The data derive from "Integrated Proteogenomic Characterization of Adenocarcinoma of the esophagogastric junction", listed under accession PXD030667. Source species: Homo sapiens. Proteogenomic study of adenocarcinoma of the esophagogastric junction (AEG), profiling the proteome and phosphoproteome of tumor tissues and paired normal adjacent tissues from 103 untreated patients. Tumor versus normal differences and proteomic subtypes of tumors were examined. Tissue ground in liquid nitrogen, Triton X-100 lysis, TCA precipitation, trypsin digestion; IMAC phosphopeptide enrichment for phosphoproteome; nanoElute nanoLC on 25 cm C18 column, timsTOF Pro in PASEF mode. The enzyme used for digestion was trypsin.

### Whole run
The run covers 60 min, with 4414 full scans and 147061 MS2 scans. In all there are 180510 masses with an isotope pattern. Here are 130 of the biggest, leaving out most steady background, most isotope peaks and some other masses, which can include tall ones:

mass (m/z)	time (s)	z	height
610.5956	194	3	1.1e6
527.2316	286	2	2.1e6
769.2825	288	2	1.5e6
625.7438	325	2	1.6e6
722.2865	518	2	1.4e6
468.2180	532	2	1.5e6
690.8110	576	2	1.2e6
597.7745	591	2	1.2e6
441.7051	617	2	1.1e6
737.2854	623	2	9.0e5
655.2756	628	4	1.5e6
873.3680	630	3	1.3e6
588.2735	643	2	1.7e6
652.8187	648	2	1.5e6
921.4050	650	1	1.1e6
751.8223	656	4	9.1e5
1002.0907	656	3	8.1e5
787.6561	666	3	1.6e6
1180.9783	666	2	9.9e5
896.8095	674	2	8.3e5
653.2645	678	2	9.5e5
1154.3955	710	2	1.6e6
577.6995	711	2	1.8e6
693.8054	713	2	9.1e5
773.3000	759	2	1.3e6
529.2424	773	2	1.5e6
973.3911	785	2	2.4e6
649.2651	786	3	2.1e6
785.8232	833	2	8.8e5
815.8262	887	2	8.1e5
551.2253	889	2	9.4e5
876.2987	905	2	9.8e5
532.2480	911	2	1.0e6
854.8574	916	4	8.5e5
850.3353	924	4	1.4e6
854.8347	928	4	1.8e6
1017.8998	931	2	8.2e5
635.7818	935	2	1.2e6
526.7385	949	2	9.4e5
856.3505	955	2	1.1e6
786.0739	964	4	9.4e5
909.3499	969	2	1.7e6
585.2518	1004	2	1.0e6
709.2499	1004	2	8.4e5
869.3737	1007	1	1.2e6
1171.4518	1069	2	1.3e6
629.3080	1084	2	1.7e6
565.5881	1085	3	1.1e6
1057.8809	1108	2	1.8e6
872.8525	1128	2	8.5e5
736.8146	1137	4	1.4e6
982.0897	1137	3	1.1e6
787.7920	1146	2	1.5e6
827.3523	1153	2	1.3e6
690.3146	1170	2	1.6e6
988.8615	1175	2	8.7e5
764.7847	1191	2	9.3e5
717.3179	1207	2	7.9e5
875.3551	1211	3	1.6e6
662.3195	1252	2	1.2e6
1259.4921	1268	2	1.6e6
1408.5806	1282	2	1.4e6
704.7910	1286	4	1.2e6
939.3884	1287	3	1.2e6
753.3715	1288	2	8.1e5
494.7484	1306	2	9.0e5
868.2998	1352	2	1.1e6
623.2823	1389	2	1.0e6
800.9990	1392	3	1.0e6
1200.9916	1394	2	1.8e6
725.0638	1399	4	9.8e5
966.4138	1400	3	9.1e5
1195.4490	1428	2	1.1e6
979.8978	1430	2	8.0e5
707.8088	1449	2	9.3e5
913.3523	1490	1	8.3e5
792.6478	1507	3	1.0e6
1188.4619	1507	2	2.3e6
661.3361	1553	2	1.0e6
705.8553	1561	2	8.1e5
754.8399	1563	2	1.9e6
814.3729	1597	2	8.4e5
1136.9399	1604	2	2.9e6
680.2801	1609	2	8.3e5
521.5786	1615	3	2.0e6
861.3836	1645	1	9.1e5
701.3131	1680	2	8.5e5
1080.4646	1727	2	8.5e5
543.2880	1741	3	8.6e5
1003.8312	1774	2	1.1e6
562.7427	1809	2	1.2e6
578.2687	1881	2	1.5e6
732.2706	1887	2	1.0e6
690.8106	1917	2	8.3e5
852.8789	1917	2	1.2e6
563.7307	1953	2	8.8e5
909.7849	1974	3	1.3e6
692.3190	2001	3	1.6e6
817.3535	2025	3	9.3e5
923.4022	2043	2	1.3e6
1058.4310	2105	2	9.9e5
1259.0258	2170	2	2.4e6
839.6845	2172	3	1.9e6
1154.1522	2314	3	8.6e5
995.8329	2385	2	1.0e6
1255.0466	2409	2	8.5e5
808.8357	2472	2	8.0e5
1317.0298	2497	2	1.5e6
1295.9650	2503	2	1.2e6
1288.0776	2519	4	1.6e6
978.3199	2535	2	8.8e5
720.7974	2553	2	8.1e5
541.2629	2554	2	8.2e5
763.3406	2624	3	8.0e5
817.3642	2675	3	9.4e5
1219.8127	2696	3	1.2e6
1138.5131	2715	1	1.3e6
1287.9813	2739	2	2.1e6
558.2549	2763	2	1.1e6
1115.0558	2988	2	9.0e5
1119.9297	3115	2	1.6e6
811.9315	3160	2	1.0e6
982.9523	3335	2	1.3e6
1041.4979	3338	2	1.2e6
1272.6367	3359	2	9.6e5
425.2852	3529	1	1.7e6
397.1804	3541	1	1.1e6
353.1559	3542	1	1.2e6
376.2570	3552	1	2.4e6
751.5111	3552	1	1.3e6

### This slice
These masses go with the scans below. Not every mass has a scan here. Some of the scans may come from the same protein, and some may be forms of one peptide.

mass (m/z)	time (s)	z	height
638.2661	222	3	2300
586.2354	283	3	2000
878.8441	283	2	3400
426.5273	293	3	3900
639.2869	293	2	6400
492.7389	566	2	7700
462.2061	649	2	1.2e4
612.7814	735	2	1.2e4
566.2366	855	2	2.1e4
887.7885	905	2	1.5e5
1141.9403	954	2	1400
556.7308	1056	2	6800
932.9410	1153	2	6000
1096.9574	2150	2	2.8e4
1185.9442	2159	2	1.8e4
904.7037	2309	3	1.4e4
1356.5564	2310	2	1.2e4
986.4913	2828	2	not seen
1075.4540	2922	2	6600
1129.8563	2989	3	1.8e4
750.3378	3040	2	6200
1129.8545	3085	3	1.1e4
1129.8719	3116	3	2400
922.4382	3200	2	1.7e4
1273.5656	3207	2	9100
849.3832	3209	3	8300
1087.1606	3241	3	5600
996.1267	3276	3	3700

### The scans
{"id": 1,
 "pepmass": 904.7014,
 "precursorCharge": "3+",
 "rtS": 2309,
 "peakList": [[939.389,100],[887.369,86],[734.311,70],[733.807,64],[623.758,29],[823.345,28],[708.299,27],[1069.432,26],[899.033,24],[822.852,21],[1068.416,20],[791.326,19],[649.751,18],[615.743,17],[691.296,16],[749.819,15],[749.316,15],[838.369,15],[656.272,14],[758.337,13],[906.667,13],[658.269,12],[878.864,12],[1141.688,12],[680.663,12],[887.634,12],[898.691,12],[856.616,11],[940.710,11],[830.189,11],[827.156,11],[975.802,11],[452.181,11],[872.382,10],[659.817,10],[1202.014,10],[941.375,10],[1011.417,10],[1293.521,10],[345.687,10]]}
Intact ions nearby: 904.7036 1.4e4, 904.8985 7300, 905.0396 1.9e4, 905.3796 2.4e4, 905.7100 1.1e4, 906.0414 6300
Peaks accounted for: 656.272 [y5], 939.389 [y8], 1068.416 [y9], 649.751 [y11^2+], 733.807 [y13^2+], 791.326 [y14^2+], 1011.417 [y18^2+], 691.296 [b6], 452.181 [b8^2+], 623.758 [b11^2+], 758.337 [b14^2+], 822.852 [b15^2+], 887.369 [b16^2+], 345.687 [b7-H3PO4^2+], 749.316 [b14-H2O^2+], 749.819 [b14-NH3^2+], 838.369 [b16-H3PO4^2+], 878.864 [b16-NH3^2+], 898.691 [prec-H2O^3+], 899.033 [prec-NH3^3+], 734.311 [y13^2+ M+1]
Rank 1: GNRS[+79.9663]PVPDVEDPATEEPGESFC[+57.0215]DK
Assignment confidence: 0.90
Protein: Interleukin-32 (IL32, P24001)

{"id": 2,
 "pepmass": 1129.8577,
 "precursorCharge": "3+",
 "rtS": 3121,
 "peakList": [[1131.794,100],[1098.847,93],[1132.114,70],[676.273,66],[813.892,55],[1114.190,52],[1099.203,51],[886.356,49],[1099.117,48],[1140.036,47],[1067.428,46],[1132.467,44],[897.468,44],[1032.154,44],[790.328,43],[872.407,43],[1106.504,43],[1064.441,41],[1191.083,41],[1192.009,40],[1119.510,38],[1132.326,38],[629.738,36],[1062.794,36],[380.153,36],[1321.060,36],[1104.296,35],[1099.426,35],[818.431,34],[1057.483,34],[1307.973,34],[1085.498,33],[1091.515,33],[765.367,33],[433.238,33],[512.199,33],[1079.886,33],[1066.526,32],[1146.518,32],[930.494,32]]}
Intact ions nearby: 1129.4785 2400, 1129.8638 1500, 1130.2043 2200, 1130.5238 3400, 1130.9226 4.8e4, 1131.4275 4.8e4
Peaks accounted for: 676.273 [y6], 790.328 [y7], 765.367 [b14^2+], 872.407 [b16^2+]
Rank 1: KSPSDVKPLPS[+79.9663]PDTDVPLSSVEIENPETSDQ
Assignment confidence: 0.25
Also possible: KS[+79.9663]PSDVKPLPSPDTDVPLSSVEIENPETSDQ, probability 0.20; KSPS[+79.9663]DVKPLPSPDTDVPLSSVEIENPETSDQ, probability 0.05
Protein: Glycophorin-A (GYPA, P02724), if the peptide is right

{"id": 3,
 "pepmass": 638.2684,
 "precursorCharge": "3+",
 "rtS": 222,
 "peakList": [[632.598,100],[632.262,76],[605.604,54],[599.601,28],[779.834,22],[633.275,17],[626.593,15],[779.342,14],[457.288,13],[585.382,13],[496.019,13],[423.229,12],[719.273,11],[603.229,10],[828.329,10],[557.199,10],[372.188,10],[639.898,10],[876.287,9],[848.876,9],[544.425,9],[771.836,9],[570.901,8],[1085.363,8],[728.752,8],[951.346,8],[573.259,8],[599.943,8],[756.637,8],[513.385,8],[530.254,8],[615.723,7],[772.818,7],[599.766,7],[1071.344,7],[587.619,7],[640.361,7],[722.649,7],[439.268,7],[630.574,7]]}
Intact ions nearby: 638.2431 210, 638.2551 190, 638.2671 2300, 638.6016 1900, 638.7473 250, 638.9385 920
Peaks accounted for: 457.288 [y4], 585.382 [y5], 530.254 [y9^2+], 828.329 [y14^2+], 372.188 [b3], 728.752 [b12^2+], 779.342 [y14-H3PO4^2+], 615.723 [b11-H3PO4^2+], 605.604 [prec-H3PO4^3+], 632.262 [prec-H2O^3+], 632.598 [prec-NH3^3+]
Rank 1: EKNGS[+79.9663]EEDDDEKPGKR
Assignment confidence: 0.90
Protein: Ubinuclein-2 (UBN2, Q6ZU65)

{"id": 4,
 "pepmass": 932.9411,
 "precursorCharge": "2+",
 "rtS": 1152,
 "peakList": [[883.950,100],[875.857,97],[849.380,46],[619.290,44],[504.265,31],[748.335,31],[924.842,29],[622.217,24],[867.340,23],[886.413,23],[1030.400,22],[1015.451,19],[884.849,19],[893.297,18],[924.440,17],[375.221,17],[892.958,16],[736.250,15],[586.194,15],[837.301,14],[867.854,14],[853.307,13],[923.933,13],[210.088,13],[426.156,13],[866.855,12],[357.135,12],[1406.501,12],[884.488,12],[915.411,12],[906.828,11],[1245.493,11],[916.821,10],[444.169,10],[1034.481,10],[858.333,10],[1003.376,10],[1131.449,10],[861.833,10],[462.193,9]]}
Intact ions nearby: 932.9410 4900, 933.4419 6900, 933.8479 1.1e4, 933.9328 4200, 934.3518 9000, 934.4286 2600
Peaks accounted for: 883.950 [prec-H3PO4^2+], 923.933 [prec-H2O^2+], 924.440 [prec-NH3^2+]
Rank 1: T[+79.9663]ADGRVSPAGGTLDDKPK
Assignment confidence: 0.45
Also possible: TADGRVS[+79.9663]PAGGTLDDKPK, probability 0.15; YSRGRLTVMT[+79.9663]DLEDK picked at isotope +1, probability 0.05
Protein: HMG box transcription factor BBX (BBX, Q8WY36), if the peptide is right

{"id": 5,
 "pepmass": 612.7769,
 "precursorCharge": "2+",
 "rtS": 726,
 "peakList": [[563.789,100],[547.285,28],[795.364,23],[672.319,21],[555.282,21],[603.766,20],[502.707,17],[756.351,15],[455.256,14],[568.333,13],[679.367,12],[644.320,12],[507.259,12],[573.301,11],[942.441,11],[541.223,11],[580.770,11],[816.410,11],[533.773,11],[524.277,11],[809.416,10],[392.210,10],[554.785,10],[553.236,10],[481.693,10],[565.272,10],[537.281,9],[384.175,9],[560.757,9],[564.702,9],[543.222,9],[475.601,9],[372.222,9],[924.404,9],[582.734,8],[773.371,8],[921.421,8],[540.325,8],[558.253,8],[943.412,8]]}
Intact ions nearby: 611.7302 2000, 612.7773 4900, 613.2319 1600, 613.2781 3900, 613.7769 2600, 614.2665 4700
Peaks accounted for: 372.222 [y3], 553.236 [y4], 795.364 [y6], 924.404 [y7], 672.319 [b6], 455.256 [y4-H3PO4], 541.223 [b5-H2O], 644.320 [a6], 563.789 [prec-H3PO4^2+], 603.766 [prec-H2O^2+]
Rank 1: GDKEELT[+79.9663]PQK
Assignment confidence: 0.90
Protein: Interleukin-32 (IL32, P24001)

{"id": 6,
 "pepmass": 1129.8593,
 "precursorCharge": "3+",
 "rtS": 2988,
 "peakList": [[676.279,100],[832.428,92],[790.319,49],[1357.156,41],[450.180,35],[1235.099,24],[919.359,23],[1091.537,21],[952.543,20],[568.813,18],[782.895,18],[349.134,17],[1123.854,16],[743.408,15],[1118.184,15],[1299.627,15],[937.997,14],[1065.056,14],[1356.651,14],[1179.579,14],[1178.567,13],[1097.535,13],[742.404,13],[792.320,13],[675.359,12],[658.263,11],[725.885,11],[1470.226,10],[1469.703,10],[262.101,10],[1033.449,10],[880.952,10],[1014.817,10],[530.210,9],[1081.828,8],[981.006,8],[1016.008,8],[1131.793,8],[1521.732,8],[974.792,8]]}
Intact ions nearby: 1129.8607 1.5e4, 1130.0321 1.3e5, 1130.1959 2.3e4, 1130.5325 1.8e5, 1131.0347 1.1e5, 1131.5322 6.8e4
Peaks accounted for: 262.101 [y2], 349.134 [y3], 450.180 [y4], 676.279 [y6], 790.319 [y7], 919.359 [y8], 742.404 [b7], 952.543 [b9], 568.813 [b11^2+], 782.895 [b15^2+], 832.428 [b16^2+], 880.952 [b17^2+], 981.006 [b19^2+], 1178.567 [b22^2+], 1235.099 [b23^2+], 1299.627 [b24^2+], 1356.651 [b25^2+], 1469.703 [b27^2+], 658.263 [y6-H2O], 1065.056 [b21-H3PO4^2+], 1123.854 [prec-H2O^3+], 530.210 [internal PETSD], 1357.156 [b25^2+ M+1]
Rank 1: KSPSDVKPLPSPDTDVPLSS[+79.9663]VEIENPETSDQ
Assignment confidence: 0.80
Also possible: KSPSDVKPLPSPDTDVPLS[+79.9663]SVEIENPETSDQ, probability 0.20
Protein: Glycophorin-A (GYPA, P02724)

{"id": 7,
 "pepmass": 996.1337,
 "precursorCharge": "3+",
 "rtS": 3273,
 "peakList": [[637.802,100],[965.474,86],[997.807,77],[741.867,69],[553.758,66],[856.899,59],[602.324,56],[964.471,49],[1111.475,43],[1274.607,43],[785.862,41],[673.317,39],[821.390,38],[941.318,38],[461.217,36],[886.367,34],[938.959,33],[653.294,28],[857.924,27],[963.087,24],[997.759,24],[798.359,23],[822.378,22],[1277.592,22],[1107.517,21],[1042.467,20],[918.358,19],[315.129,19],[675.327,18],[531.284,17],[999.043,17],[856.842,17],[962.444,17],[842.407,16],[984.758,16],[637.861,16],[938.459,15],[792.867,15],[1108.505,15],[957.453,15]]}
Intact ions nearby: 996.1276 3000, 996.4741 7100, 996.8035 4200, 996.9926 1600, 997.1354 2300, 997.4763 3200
Peaks accounted for: 461.217 [y4], 553.758 [y10^2+], 1274.607 [y12], 637.802 [y12^2+], 673.317 [y13^2+], 938.459 [y19^2+], 315.129 [b3], 886.367 [b8], 1111.475 [b10], 938.959 [y19^2+ M+1]
Rank 1: ADQPPS[+79.9663]PLPQPPPPAAAPAPGFAC[+57.0215]LPC[+57.0215]GK
Assignment confidence: 0.90
Protein: Zinc finger protein 628 (ZNF628, Q5EBL2)

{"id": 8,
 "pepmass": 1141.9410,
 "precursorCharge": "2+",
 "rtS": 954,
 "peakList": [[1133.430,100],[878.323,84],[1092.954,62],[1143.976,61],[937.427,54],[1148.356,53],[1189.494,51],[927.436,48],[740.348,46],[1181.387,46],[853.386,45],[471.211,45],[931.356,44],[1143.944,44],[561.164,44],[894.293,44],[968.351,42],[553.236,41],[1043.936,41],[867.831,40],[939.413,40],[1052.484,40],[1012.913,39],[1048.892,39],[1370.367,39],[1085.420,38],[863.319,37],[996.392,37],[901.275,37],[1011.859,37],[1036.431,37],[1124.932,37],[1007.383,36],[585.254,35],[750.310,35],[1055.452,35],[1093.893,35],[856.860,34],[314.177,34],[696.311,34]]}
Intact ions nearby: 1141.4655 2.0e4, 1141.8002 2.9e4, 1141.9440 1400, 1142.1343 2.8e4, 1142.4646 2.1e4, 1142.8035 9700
Peaks accounted for: 1181.387 [y10], 1189.494 [b12], 996.392 [y9-H3PO4], 1092.954 [prec-H3PO4^2+], 1133.430 [prec-NH3^2+]
Rank 1: NSNQLGGNTESSESS[+79.9663]ETC[+57.0215]SSK
Assignment confidence: 0.10
Also possible: NSNQLGGNTESSESSETC[+57.0215]SS[+79.9663]K, probability 0.10; NSNQLGGNTESSESSETC[+57.0215]S[+79.9663]SK, probability 0.10; NSNQLGGNTESSES[+79.9663]SETC[+57.0215]SSK, probability 0.05
Protein: CCR4-NOT transcription complex subunit 10 (CNOT10, Q9H9A5), if the peptide is right

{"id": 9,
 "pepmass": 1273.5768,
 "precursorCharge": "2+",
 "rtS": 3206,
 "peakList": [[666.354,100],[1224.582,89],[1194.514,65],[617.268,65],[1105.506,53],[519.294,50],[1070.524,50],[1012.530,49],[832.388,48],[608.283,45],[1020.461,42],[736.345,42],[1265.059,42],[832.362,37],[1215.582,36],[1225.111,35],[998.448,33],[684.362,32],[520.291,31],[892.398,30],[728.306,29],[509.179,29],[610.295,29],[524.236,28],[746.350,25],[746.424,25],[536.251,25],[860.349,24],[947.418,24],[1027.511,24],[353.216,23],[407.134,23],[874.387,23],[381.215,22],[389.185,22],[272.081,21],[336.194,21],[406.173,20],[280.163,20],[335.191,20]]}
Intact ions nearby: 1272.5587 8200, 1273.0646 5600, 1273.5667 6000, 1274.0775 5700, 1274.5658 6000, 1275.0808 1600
Peaks accounted for: 335.191 [y3], 608.283 [y6], 832.388 [y8], 1020.461 [y10], 1194.514 [y12], 1070.524 [y20^2+], 407.134 [b3], 617.268 [b5], 892.398 [b7], 519.294 [b5-H3PO4], 666.354 [b6-H3PO4], 874.387 [b7-H2O], 1012.530 [b9-H3PO4], 1224.582 [prec-H3PO4^2+], 1265.059 [prec-NH3^2+]
Rank 1: [-17.0265]-QKS[+79.9663]PLFQFAEISSSTSHSDASTK
Assignment confidence: 0.90
Protein: HMG box transcription factor BBX (BBX, Q8WY36)

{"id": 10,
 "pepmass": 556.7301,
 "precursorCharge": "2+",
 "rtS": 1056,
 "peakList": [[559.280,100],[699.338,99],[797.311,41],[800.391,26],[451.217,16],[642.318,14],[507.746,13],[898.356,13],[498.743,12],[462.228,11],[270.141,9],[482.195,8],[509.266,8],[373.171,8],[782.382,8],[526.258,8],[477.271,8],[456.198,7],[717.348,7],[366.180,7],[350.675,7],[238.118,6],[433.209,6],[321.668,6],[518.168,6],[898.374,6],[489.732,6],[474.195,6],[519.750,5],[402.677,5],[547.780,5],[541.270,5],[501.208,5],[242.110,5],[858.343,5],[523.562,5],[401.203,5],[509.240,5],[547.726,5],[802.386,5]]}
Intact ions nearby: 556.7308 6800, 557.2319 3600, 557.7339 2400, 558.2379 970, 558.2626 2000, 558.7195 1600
Peaks accounted for: 462.228 [y4], 559.280 [y5], 797.311 [y7], 898.374 [y8], 373.171 [b4], 541.270 [y5-H2O], 642.318 [y6-H3PO4], 321.668 [y6-H3PO4^2+], 699.338 [y7-H3PO4], 800.391 [y8-H3PO4], 451.217 [y9-H3PO4^2+], 456.198 [b5-H3PO4], 507.746 [prec-H3PO4^2+], 547.726 [prec-H2O^2+], 270.141 [internal PTA]
Rank 1: [+42.0106]-ATTGT[+79.9663]PTADR
Assignment confidence: 0.99
Protein: Dipeptidyl peptidase 9 (DPP9, Q86TI2)

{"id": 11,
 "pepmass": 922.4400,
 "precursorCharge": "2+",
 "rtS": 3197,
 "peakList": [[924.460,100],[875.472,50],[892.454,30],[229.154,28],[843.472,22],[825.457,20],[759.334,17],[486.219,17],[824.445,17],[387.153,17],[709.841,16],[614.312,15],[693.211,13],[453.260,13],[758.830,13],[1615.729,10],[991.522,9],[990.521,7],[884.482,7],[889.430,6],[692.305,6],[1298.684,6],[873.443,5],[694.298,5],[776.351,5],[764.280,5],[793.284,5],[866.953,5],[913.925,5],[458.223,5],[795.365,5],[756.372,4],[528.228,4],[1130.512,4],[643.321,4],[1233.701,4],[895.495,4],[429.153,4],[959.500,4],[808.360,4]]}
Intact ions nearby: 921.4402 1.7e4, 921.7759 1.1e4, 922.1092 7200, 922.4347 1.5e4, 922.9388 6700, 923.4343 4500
Peaks accounted for: 229.154 [y2], 756.372 [y7], 387.153 [b4], 486.219 [b5], 614.312 [b6], 824.445 [b8], 758.830 [b14^2+], 1615.729 [b15], 808.360 [b15^2+], 990.521 [b10-H3PO4], 692.305 [b13-H2O^2+], 709.841 [b14-H3PO4^2+], 458.223 [a5], 873.443 [prec-H3PO4^2+], 913.925 [prec-NH3^2+], 528.228 [internal PDTDV], 693.211 [internal PS[+79.9663]PDTD], 759.334 [b14^2+ M+1], 991.522 [b10-H3PO4 M+1]
Rank 1: SPSDVKPLPS[+79.9663]PDTDVPL
Assignment confidence: 0.90
Protein: Glycophorin-A (GYPA, P02724)

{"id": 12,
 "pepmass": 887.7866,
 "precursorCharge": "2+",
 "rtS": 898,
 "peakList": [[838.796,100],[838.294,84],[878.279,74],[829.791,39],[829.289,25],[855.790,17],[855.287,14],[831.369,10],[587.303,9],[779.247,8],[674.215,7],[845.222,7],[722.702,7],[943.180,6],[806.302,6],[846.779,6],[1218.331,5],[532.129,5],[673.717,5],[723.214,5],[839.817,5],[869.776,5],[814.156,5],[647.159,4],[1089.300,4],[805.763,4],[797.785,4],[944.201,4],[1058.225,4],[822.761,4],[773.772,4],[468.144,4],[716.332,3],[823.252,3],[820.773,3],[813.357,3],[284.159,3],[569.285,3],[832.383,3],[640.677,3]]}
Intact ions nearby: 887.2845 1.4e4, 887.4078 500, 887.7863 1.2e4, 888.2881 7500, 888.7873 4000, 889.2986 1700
Peaks accounted for: no assignments
Rank 1: no confident match

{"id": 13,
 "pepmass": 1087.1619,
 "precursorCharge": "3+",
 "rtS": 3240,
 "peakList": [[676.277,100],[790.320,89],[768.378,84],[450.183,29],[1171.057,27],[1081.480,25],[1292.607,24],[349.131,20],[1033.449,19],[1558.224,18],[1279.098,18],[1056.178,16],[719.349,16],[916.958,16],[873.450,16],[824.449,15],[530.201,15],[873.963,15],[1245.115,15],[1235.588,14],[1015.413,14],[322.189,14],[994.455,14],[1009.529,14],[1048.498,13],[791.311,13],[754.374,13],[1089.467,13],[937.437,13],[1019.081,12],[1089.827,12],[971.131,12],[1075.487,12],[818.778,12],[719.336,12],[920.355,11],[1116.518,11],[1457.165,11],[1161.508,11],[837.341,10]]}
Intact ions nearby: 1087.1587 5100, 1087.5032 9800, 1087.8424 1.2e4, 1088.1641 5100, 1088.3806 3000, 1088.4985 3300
Peaks accounted for: 349.131 [y3], 450.183 [y4], 676.277 [y6], 790.320 [y7], 1161.508 [y10], 824.449 [b8], 768.378 [b15^2+], 873.450 [b17^2+], 916.958 [b18^2+], 1171.057 [b22^2+], 1235.588 [b23^2+], 1292.607 [b24^2+], 1015.413 [y9-NH3], 1081.480 [prec-NH3^3+]
Rank 1: SPSDVKPLPSPDTDVPLSS[+79.9663]VEIENPETSDQ
Assignment confidence: 0.40
Also possible: SPSDVKPLPSPDTDVPLS[+79.9663]SVEIENPETSDQ, probability 0.40; SPSDVKPLPS[+79.9663]PDTDVPLSSVEIENPETSDQ, probability 0.05
Protein: Glycophorin-A (GYPA, P02724)

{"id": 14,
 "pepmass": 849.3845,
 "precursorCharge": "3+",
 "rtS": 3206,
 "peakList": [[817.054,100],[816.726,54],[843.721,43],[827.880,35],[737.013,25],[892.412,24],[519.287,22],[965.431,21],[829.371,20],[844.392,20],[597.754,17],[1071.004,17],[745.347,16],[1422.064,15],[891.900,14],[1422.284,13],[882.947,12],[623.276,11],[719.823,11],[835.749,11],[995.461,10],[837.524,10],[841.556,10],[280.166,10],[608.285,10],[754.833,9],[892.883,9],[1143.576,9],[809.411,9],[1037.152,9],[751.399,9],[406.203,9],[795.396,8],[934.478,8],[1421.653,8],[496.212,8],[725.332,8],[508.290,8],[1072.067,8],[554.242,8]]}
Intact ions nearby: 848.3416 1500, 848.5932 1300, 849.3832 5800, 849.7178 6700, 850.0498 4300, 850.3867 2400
Peaks accounted for: 608.285 [y6], 745.347 [y7], 554.242 [y11^2+], 597.754 [y12^2+], 827.880 [y16^2+], 891.900 [y17^2+], 965.431 [y18^2+], 892.412 [b7], 406.203 [b4-H3PO4], 519.287 [b5-H3PO4], 1421.653 [b12-H2O], 754.833 [b13-H2O^2+], 892.883 [b16-NH3^2+], 816.726 [prec-H3PO4^3+], 843.721 [prec-NH3^3+], 817.054 [prec-H3PO4^3+ M+1]
Rank 1: [-17.0265]-QKS[+79.9663]PLFQFAEISSSTSHSDASTK
Assignment confidence: 0.90
Protein: HMG box transcription factor BBX (BBX, Q8WY36)

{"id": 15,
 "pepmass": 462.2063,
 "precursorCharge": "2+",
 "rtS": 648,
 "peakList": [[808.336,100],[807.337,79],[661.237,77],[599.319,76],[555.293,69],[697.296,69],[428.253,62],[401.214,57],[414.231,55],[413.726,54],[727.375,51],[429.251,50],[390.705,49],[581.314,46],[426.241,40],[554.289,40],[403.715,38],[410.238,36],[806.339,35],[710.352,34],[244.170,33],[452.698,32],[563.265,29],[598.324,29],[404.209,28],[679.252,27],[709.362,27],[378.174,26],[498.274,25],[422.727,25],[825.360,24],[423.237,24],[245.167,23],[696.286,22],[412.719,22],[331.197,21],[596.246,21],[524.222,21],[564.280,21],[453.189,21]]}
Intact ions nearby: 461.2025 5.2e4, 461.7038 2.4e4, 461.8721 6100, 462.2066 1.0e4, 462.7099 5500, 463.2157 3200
Peaks accounted for: 244.170 [y2], 331.197 [y3], 696.286 [y6], 598.324 [y6-H3PO4]
Rank 1: NLT[+79.9663]PSSPK
Assignment confidence: 0.30
Also possible: NLTPS[+79.9663]SPK, probability 0.10
Protein: Interleukin-17 receptor A (IL17RA, Q96F46), if the peptide is right

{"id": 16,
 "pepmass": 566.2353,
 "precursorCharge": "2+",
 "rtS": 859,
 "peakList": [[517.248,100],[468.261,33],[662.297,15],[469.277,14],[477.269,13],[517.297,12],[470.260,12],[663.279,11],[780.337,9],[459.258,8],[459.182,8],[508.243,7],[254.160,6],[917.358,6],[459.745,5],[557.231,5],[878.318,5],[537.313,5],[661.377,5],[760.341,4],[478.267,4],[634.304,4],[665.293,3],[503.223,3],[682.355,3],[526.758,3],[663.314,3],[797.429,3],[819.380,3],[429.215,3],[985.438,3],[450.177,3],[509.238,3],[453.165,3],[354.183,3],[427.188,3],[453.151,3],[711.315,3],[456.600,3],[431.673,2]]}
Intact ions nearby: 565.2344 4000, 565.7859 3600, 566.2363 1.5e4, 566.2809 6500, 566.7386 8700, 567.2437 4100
Peaks accounted for: 711.315 [y6], 878.318 [y7], 254.160 [b2], 429.215 [y4-H3PO4], 780.337 [y7-H3PO4], 517.248 [prec-H3PO4^2+], 557.231 [prec-H2O^2+]
Rank 1: RPS[+79.9663]ALS[+79.9663]QGR
Assignment confidence: 0.90
Protein: Platelet glycoprotein Ib alpha chain (GP1BA, P07359)

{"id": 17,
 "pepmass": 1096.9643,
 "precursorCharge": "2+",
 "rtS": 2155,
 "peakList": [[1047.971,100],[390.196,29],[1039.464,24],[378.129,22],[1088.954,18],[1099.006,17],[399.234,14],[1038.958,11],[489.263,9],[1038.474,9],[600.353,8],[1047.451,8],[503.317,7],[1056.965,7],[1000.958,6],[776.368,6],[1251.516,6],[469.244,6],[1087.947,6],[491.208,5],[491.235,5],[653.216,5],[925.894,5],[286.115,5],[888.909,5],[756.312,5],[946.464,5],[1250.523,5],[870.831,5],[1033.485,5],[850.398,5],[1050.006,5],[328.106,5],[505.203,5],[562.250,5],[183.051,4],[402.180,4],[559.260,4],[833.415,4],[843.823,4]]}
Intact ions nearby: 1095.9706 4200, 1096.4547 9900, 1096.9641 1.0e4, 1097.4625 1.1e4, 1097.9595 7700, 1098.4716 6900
Peaks accounted for: 390.196 [y4], 489.263 [y5], 776.368 [y8], 399.234 [b3], 469.244 [b4-NH3], 946.464 [b8-H3PO4], 843.823 [b14-H2O^2+], 1047.971 [prec-H3PO4^2+], 1087.947 [prec-H2O^2+]
Rank 1: RLESLYS[+79.9663]DEEDESAVGADK
Assignment confidence: 0.35
Also possible: RLES[+79.9663]LYSDEEDESAVGADK, probability 0.20
Protein: Solute carrier family 12 member 4 (SLC12A4, Q9UP95), if the peptide is right

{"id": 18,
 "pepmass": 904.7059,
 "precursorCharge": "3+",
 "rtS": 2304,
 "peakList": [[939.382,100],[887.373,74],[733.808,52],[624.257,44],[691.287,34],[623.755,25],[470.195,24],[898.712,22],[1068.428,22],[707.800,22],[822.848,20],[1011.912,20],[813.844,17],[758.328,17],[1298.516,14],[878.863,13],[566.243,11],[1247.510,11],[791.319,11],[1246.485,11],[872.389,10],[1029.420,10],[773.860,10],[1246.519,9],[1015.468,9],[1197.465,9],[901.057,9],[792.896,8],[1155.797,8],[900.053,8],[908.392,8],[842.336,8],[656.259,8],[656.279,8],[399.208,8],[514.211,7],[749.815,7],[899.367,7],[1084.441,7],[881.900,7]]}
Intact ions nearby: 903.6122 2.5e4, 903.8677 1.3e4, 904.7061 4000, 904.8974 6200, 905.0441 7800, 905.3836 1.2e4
Same precursor as scan 1 and at about the same time. Shared peaks include scan 1's b14^2+, b15^2+, b16^2+, y5, y8, y9, y13^2+ and y14^2+.
Peaks accounted for: 656.279 [y5], 842.336 [y7], 939.382 [y8], 470.195 [y8^2+], 1068.428 [y9], 1197.465 [y10], 1298.516 [y11], 733.808 [y13^2+], 791.319 [y14^2+], 691.287 [b6], 566.243 [b10^2+], 1246.519 [b11], 623.755 [b11^2+], 707.800 [b13^2+], 758.328 [b14^2+], 822.848 [b15^2+], 887.373 [b16^2+], 749.815 [b14-NH3^2+], 773.860 [b15-H3PO4^2+], 813.844 [b15-H2O^2+], 878.863 [b16-NH3^2+], 898.712 [prec-H2O^3+]
Rank 1: GNRS[+79.9663]PVPDVEDPATEEPGESFC[+57.0215]DK
Assignment confidence: 0.90
Protein: Interleukin-32 (IL32, P24001)

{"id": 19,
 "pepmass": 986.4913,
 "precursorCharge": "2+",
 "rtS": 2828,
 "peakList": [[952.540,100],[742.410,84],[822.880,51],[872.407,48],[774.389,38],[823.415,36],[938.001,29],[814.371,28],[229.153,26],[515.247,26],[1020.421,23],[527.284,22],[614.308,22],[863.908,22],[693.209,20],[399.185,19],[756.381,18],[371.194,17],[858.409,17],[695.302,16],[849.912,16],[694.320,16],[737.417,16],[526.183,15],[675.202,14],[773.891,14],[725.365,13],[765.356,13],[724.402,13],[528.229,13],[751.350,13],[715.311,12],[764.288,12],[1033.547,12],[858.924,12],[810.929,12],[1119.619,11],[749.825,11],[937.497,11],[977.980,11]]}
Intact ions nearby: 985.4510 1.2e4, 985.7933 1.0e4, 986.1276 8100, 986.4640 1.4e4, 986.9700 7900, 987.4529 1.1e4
Compared with scan 11, this peptide measures about 128.10 Da heavier. Shared peaks include scan 11's y2 and y7. Moved by the same mass, divided by the ion's charge: scan 11's b4 to 515.247 (b5 here), b5 to 614.308 (b6 here), b6 to 742.410 (b7 here), b8 to 952.540 (b9 here), b14^2+ to 822.880 (b15^2+ here).
Peaks accounted for: 229.153 [y2], 756.381 [y7], 1020.421 [y9], 515.247 [b5], 614.308 [b6], 742.410 [b7], 952.540 [b9], 765.356 [b14^2+], 822.880 [b15^2+], 872.407 [b16^2+], 724.402 [b7-H2O], 725.365 [b7-NH3], 773.891 [b15-H3PO4^2+], 814.371 [b15-NH3^2+], 823.415 [b16-H3PO4^2+], 863.908 [b16-NH3^2+], 937.497 [prec-H3PO4^2+], 977.980 [prec-NH3^2+], 399.185 [internal PSDV], 528.229 [internal PDTDV], 693.209 [internal PS[+79.9663]PDTD]
Rank 1: KSPSDVKPLPS[+79.9663]PDTDVPL
Assignment confidence: 0.85
Protein: Glycophorin-A (GYPA, P02724)

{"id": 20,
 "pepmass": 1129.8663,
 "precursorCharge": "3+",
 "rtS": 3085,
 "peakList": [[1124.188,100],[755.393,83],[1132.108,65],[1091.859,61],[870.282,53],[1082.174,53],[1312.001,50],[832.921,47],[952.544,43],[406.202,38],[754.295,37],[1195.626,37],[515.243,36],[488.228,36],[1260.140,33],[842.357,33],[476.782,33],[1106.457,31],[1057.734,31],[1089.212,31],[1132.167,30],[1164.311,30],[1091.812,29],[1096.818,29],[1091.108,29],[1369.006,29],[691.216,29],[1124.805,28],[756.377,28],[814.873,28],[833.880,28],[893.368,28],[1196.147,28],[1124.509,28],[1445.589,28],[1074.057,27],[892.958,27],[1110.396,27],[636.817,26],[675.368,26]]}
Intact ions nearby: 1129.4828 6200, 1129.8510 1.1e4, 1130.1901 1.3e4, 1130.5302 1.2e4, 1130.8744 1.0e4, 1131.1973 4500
Peaks accounted for: 870.282 [y7], 515.243 [b5], 952.544 [b9], 1074.057 [b21^2+], 1124.188 [prec-NH3^3+]
Rank 1: KSPSDVKPLPSPDTDVPLSSVEIENPETS[+79.9663]DQ
Assignment confidence: 0.40
Also possible: KSPSDVKPLPSPDTDVPLSSVEIENPET[+79.9663]SDQ, probability 0.20
Protein: Glycophorin-A (GYPA, P02724), if the peptide is right

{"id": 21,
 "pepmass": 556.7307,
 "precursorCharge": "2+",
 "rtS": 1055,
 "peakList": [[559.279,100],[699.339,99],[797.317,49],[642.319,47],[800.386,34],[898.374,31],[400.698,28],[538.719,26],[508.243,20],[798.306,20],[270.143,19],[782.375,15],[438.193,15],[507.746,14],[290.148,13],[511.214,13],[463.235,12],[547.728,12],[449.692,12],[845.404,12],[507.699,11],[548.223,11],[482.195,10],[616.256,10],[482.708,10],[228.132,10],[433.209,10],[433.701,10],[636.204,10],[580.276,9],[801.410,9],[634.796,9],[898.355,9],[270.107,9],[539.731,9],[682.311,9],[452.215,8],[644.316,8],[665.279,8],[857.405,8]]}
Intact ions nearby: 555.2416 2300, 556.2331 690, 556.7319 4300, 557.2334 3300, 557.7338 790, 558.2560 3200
The same precursor as scan 10 and at about the same time. The peaks in common include that scan's y5, y7 and y8.
Peaks accounted for: 290.148 [y2], 559.279 [y5], 797.317 [y7], 898.374 [y8], 449.692 [y8^2+], 642.319 [y6-H3PO4], 699.339 [y7-H3PO4], 800.386 [y8-H3PO4], 400.698 [y8-H3PO4^2+], 507.746 [prec-H3PO4^2+], 547.728 [prec-H2O^2+], 548.223 [prec-NH3^2+]
Rank 1: [+42.0106]-ATTGT[+79.9663]PTADR
Assignment confidence: 0.98
Protein: Dipeptidyl peptidase 9 (DPP9, Q86TI2)

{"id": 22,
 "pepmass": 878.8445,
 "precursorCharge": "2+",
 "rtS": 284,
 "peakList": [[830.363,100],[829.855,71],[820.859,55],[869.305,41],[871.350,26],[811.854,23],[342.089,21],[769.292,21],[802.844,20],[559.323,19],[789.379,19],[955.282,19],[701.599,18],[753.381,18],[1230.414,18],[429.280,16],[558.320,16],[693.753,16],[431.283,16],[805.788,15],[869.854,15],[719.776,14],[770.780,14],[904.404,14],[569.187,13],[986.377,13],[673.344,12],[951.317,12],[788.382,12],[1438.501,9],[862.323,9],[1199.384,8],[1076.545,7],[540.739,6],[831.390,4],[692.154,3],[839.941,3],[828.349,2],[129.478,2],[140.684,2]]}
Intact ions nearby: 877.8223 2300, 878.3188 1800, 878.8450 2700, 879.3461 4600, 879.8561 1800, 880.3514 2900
Peaks accounted for: 429.280 [y4], 558.320 [y5], 673.344 [y6], 788.382 [y7], 1199.384 [b10], 805.788 [b14^2+], 871.350 [b8-H3PO4], 951.317 [b8-H2O], 986.377 [b9-H3PO4], 1230.414 [b11-H3PO4], 1438.501 [b12-H2O], 829.855 [prec-H3PO4^2+], 869.854 [prec-H2O^2+], 830.363 [prec-H3PO4^2+ M+1]
Rank 1: EKNGS[+79.9663]EEDDDEKPGK
Assignment confidence: 0.90
Protein: Ubinuclein-2 (UBN2, Q6ZU65)

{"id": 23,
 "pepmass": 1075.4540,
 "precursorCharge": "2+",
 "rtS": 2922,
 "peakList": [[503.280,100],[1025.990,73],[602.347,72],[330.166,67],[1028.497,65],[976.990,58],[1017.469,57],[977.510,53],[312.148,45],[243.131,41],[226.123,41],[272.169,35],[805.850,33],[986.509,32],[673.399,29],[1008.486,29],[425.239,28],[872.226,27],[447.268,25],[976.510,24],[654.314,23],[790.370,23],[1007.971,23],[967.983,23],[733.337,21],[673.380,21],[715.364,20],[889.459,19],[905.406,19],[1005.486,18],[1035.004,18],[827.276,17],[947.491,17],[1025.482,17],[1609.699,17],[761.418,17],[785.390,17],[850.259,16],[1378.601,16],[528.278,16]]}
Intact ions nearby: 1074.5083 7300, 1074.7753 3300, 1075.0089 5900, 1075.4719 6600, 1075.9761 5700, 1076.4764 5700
Peaks accounted for: 503.280 [y5], 602.347 [y6], 673.380 [y7], 889.459 [y9], 243.131 [b2], 330.166 [b3], 1609.699 [y15-H3PO4], 905.406 [y17-H3PO4^2+], 312.148 [b3-H2O], 425.239 [b4-H2O], 790.370 [b7-H3PO4]
Rank 1: LESLYS[+79.9663]DEEDESAVGADKI
Assignment confidence: 0.80
Protein: Solute carrier family 12 member 4 (SLC12A4, Q9UP95), if the peptide is right

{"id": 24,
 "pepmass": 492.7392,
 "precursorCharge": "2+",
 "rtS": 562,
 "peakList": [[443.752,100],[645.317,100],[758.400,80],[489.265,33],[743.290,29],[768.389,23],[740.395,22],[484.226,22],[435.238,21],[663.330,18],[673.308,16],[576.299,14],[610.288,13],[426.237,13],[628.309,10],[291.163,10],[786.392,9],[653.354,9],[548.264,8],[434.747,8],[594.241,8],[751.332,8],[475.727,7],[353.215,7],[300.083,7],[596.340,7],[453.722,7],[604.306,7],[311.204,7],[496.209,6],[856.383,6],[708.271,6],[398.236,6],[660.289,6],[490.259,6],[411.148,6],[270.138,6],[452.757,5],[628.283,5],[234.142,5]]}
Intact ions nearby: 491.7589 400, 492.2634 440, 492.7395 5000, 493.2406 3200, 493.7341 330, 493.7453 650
Peaks accounted for: 234.142 [y2], 291.163 [y3], 489.265 [y5], 576.299 [y6], 743.290 [y7], 856.383 [y8], 496.209 [b4], 751.332 [b7], 645.317 [y7-H3PO4], 758.400 [y8-H3PO4], 311.204 [b3-H3PO4], 398.236 [b4-H3PO4], 596.340 [b6-H3PO4], 653.354 [b7-H3PO4], 740.395 [b8-H3PO4], 443.752 [prec-H3PO4^2+], 484.226 [prec-NH3^2+]
Rank 1: KIS[+79.9663]SPTGSK
Assignment confidence: 0.75
Also possible: KISS[+79.9663]PTGSK, probability 0.20
Protein: Prohibitin-2 (PHB2, Q99623)

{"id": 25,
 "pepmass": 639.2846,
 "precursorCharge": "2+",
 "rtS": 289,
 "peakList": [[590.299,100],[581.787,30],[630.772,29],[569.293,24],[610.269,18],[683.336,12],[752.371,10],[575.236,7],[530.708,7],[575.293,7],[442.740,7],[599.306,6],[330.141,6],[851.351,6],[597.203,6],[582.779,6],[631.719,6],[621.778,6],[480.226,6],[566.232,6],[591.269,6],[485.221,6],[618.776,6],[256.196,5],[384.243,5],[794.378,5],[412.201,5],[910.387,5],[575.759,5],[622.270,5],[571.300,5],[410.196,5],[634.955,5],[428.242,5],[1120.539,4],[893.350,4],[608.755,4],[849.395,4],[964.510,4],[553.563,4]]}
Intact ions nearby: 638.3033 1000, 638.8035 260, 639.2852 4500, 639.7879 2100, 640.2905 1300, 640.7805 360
Peaks accounted for: 683.336 [y7], 428.242 [b3], 752.371 [y8-H3PO4], 794.378 [b7-H3PO4], 590.299 [prec-H3PO4^2+], 630.772 [prec-NH3^2+]
Rank 1: RRDS[+79.9663]PAEGGPR
Assignment confidence: 0.90
Protein: Putative E3 ubiquitin-protein ligase UNKL (UNKL, Q9H9P5)

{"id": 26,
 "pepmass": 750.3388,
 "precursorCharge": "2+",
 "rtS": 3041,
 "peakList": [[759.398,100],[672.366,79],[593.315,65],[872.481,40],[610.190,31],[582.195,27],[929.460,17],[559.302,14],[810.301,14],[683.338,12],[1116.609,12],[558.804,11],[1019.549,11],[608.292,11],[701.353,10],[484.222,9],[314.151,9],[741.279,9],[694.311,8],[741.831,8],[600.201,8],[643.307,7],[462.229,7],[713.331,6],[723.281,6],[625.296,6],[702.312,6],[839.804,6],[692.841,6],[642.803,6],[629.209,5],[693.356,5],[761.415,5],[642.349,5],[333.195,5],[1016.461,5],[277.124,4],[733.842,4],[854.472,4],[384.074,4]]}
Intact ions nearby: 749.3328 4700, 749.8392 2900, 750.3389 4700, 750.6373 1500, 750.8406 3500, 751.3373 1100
Peaks accounted for: 462.229 [y4], 672.366 [y6], 759.398 [y7], 872.481 [y8], 1019.549 [y9], 1116.609 [y10], 558.804 [y10^2+], 741.279 [b6], 854.472 [y8-H2O], 593.315 [y11-H3PO4^2+], 610.190 [b5-H2O], 643.307 [b6-H3PO4], 810.301 [b7-H2O], 701.353 [prec-H3PO4^2+], 741.831 [prec-NH3^2+], 559.302 [y10^2+ M+1]
Rank 1: ESS[+79.9663]PFLSPLEASR
Assignment confidence: 0.95
Protein: Solute carrier family 12 member 4 (SLC12A4, Q9UP95)

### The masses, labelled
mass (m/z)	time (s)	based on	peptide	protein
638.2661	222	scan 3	EKNGS[+79.9663]EEDDDEKPGKR	UBN2
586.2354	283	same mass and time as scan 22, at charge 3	EKNGS[+79.9663]EEDDDEKPGK	UBN2
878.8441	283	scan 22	EKNGS[+79.9663]EEDDDEKPGK	UBN2
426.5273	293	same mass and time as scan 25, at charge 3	RRDS[+79.9663]PAEGGPR	UNKL
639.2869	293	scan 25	RRDS[+79.9663]PAEGGPR	UNKL
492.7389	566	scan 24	KIS[+79.9663]SPTGSK (site uncertain)	PHB2
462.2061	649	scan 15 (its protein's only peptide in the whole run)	NLT[+79.9663]PSSPK (only a guess)	IL17RA, if the peptide is right (rests on one peptide)
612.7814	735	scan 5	GDKEELT[+79.9663]PQK	IL32
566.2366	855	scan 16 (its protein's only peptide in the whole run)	RPS[+79.9663]ALS[+79.9663]QGR	GP1BA (rests on one peptide)
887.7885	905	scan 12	unknown	-
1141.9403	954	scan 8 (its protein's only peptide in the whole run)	NSNQLGGNTESSESS[+79.9663]ETC[+57.0215]SSK (only a guess)	CNOT10, if the peptide is right (rests on one peptide)
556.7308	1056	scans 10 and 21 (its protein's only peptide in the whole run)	[+42.0106]-ATTGT[+79.9663]PTADR	DPP9 (rests on one peptide)
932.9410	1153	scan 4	T[+79.9663]ADGRVSPAGGTLDDKPK (only a guess)	BBX, if the peptide is right
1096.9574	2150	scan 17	RLESLYS[+79.9663]DEEDESAVGADK (only a guess)	SLC12A4, if the peptide is right
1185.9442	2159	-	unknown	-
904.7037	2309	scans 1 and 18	GNRS[+79.9663]PVPDVEDPATEEPGESFC[+57.0215]DK	IL32
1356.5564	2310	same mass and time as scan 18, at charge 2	GNRS[+79.9663]PVPDVEDPATEEPGESFC[+57.0215]DK	IL32
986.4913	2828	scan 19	KSPSDVKPLPS[+79.9663]PDTDVPL	GYPA
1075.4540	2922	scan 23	LESLYS[+79.9663]DEEDESAVGADKI (uncertain)	SLC12A4, if the peptide is right
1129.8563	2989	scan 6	KSPSDVKPLPSPDTDVPLSS[+79.9663]VEIENPETSDQ (site uncertain)	GYPA
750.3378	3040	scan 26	ESS[+79.9663]PFLSPLEASR	SLC12A4
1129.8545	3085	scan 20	KSPSDVKPLPSPDTDVPLSSVEIENPETS[+79.9663]DQ (only a guess)	GYPA, if the peptide is right
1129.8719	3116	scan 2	KSPSDVKPLPS[+79.9663]PDTDVPLSSVEIENPETSDQ (only a guess)	GYPA, if the peptide is right
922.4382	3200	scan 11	SPSDVKPLPS[+79.9663]PDTDVPL	GYPA
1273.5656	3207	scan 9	[-17.0265]-QKS[+79.9663]PLFQFAEISSSTSHSDASTK	BBX
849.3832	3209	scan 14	[-17.0265]-QKS[+79.9663]PLFQFAEISSSTSHSDASTK	BBX
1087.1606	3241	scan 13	SPSDVKPLPSPDTDVPLSS[+79.9663]VEIENPETSDQ (site uncertain)	GYPA
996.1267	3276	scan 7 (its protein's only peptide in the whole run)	ADQPPS[+79.9663]PLPQPPPPAAAPAPGFAC[+57.0215]LPC[+57.0215]GK	ZNF628 (rests on one peptide)

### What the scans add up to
- Scans 1, 5 and 18: 2 peptides of Interleukin-32 (IL32, P24001). These scans cover residues 130-153 and 217-226 of its 234 residues.
- Scans 3 and 22: 2 peptides of Ubinuclein-2 (UBN2, Q6ZU65). These scans cover residues 580-595 of its 1347 residues.
- Scans 6, 11, 13 and 19: 4 peptides of Glycophorin-A (GYPA, P02724). These scans cover residues 120-150 of its 150 residues. Scans 2 and 20 may belong here too.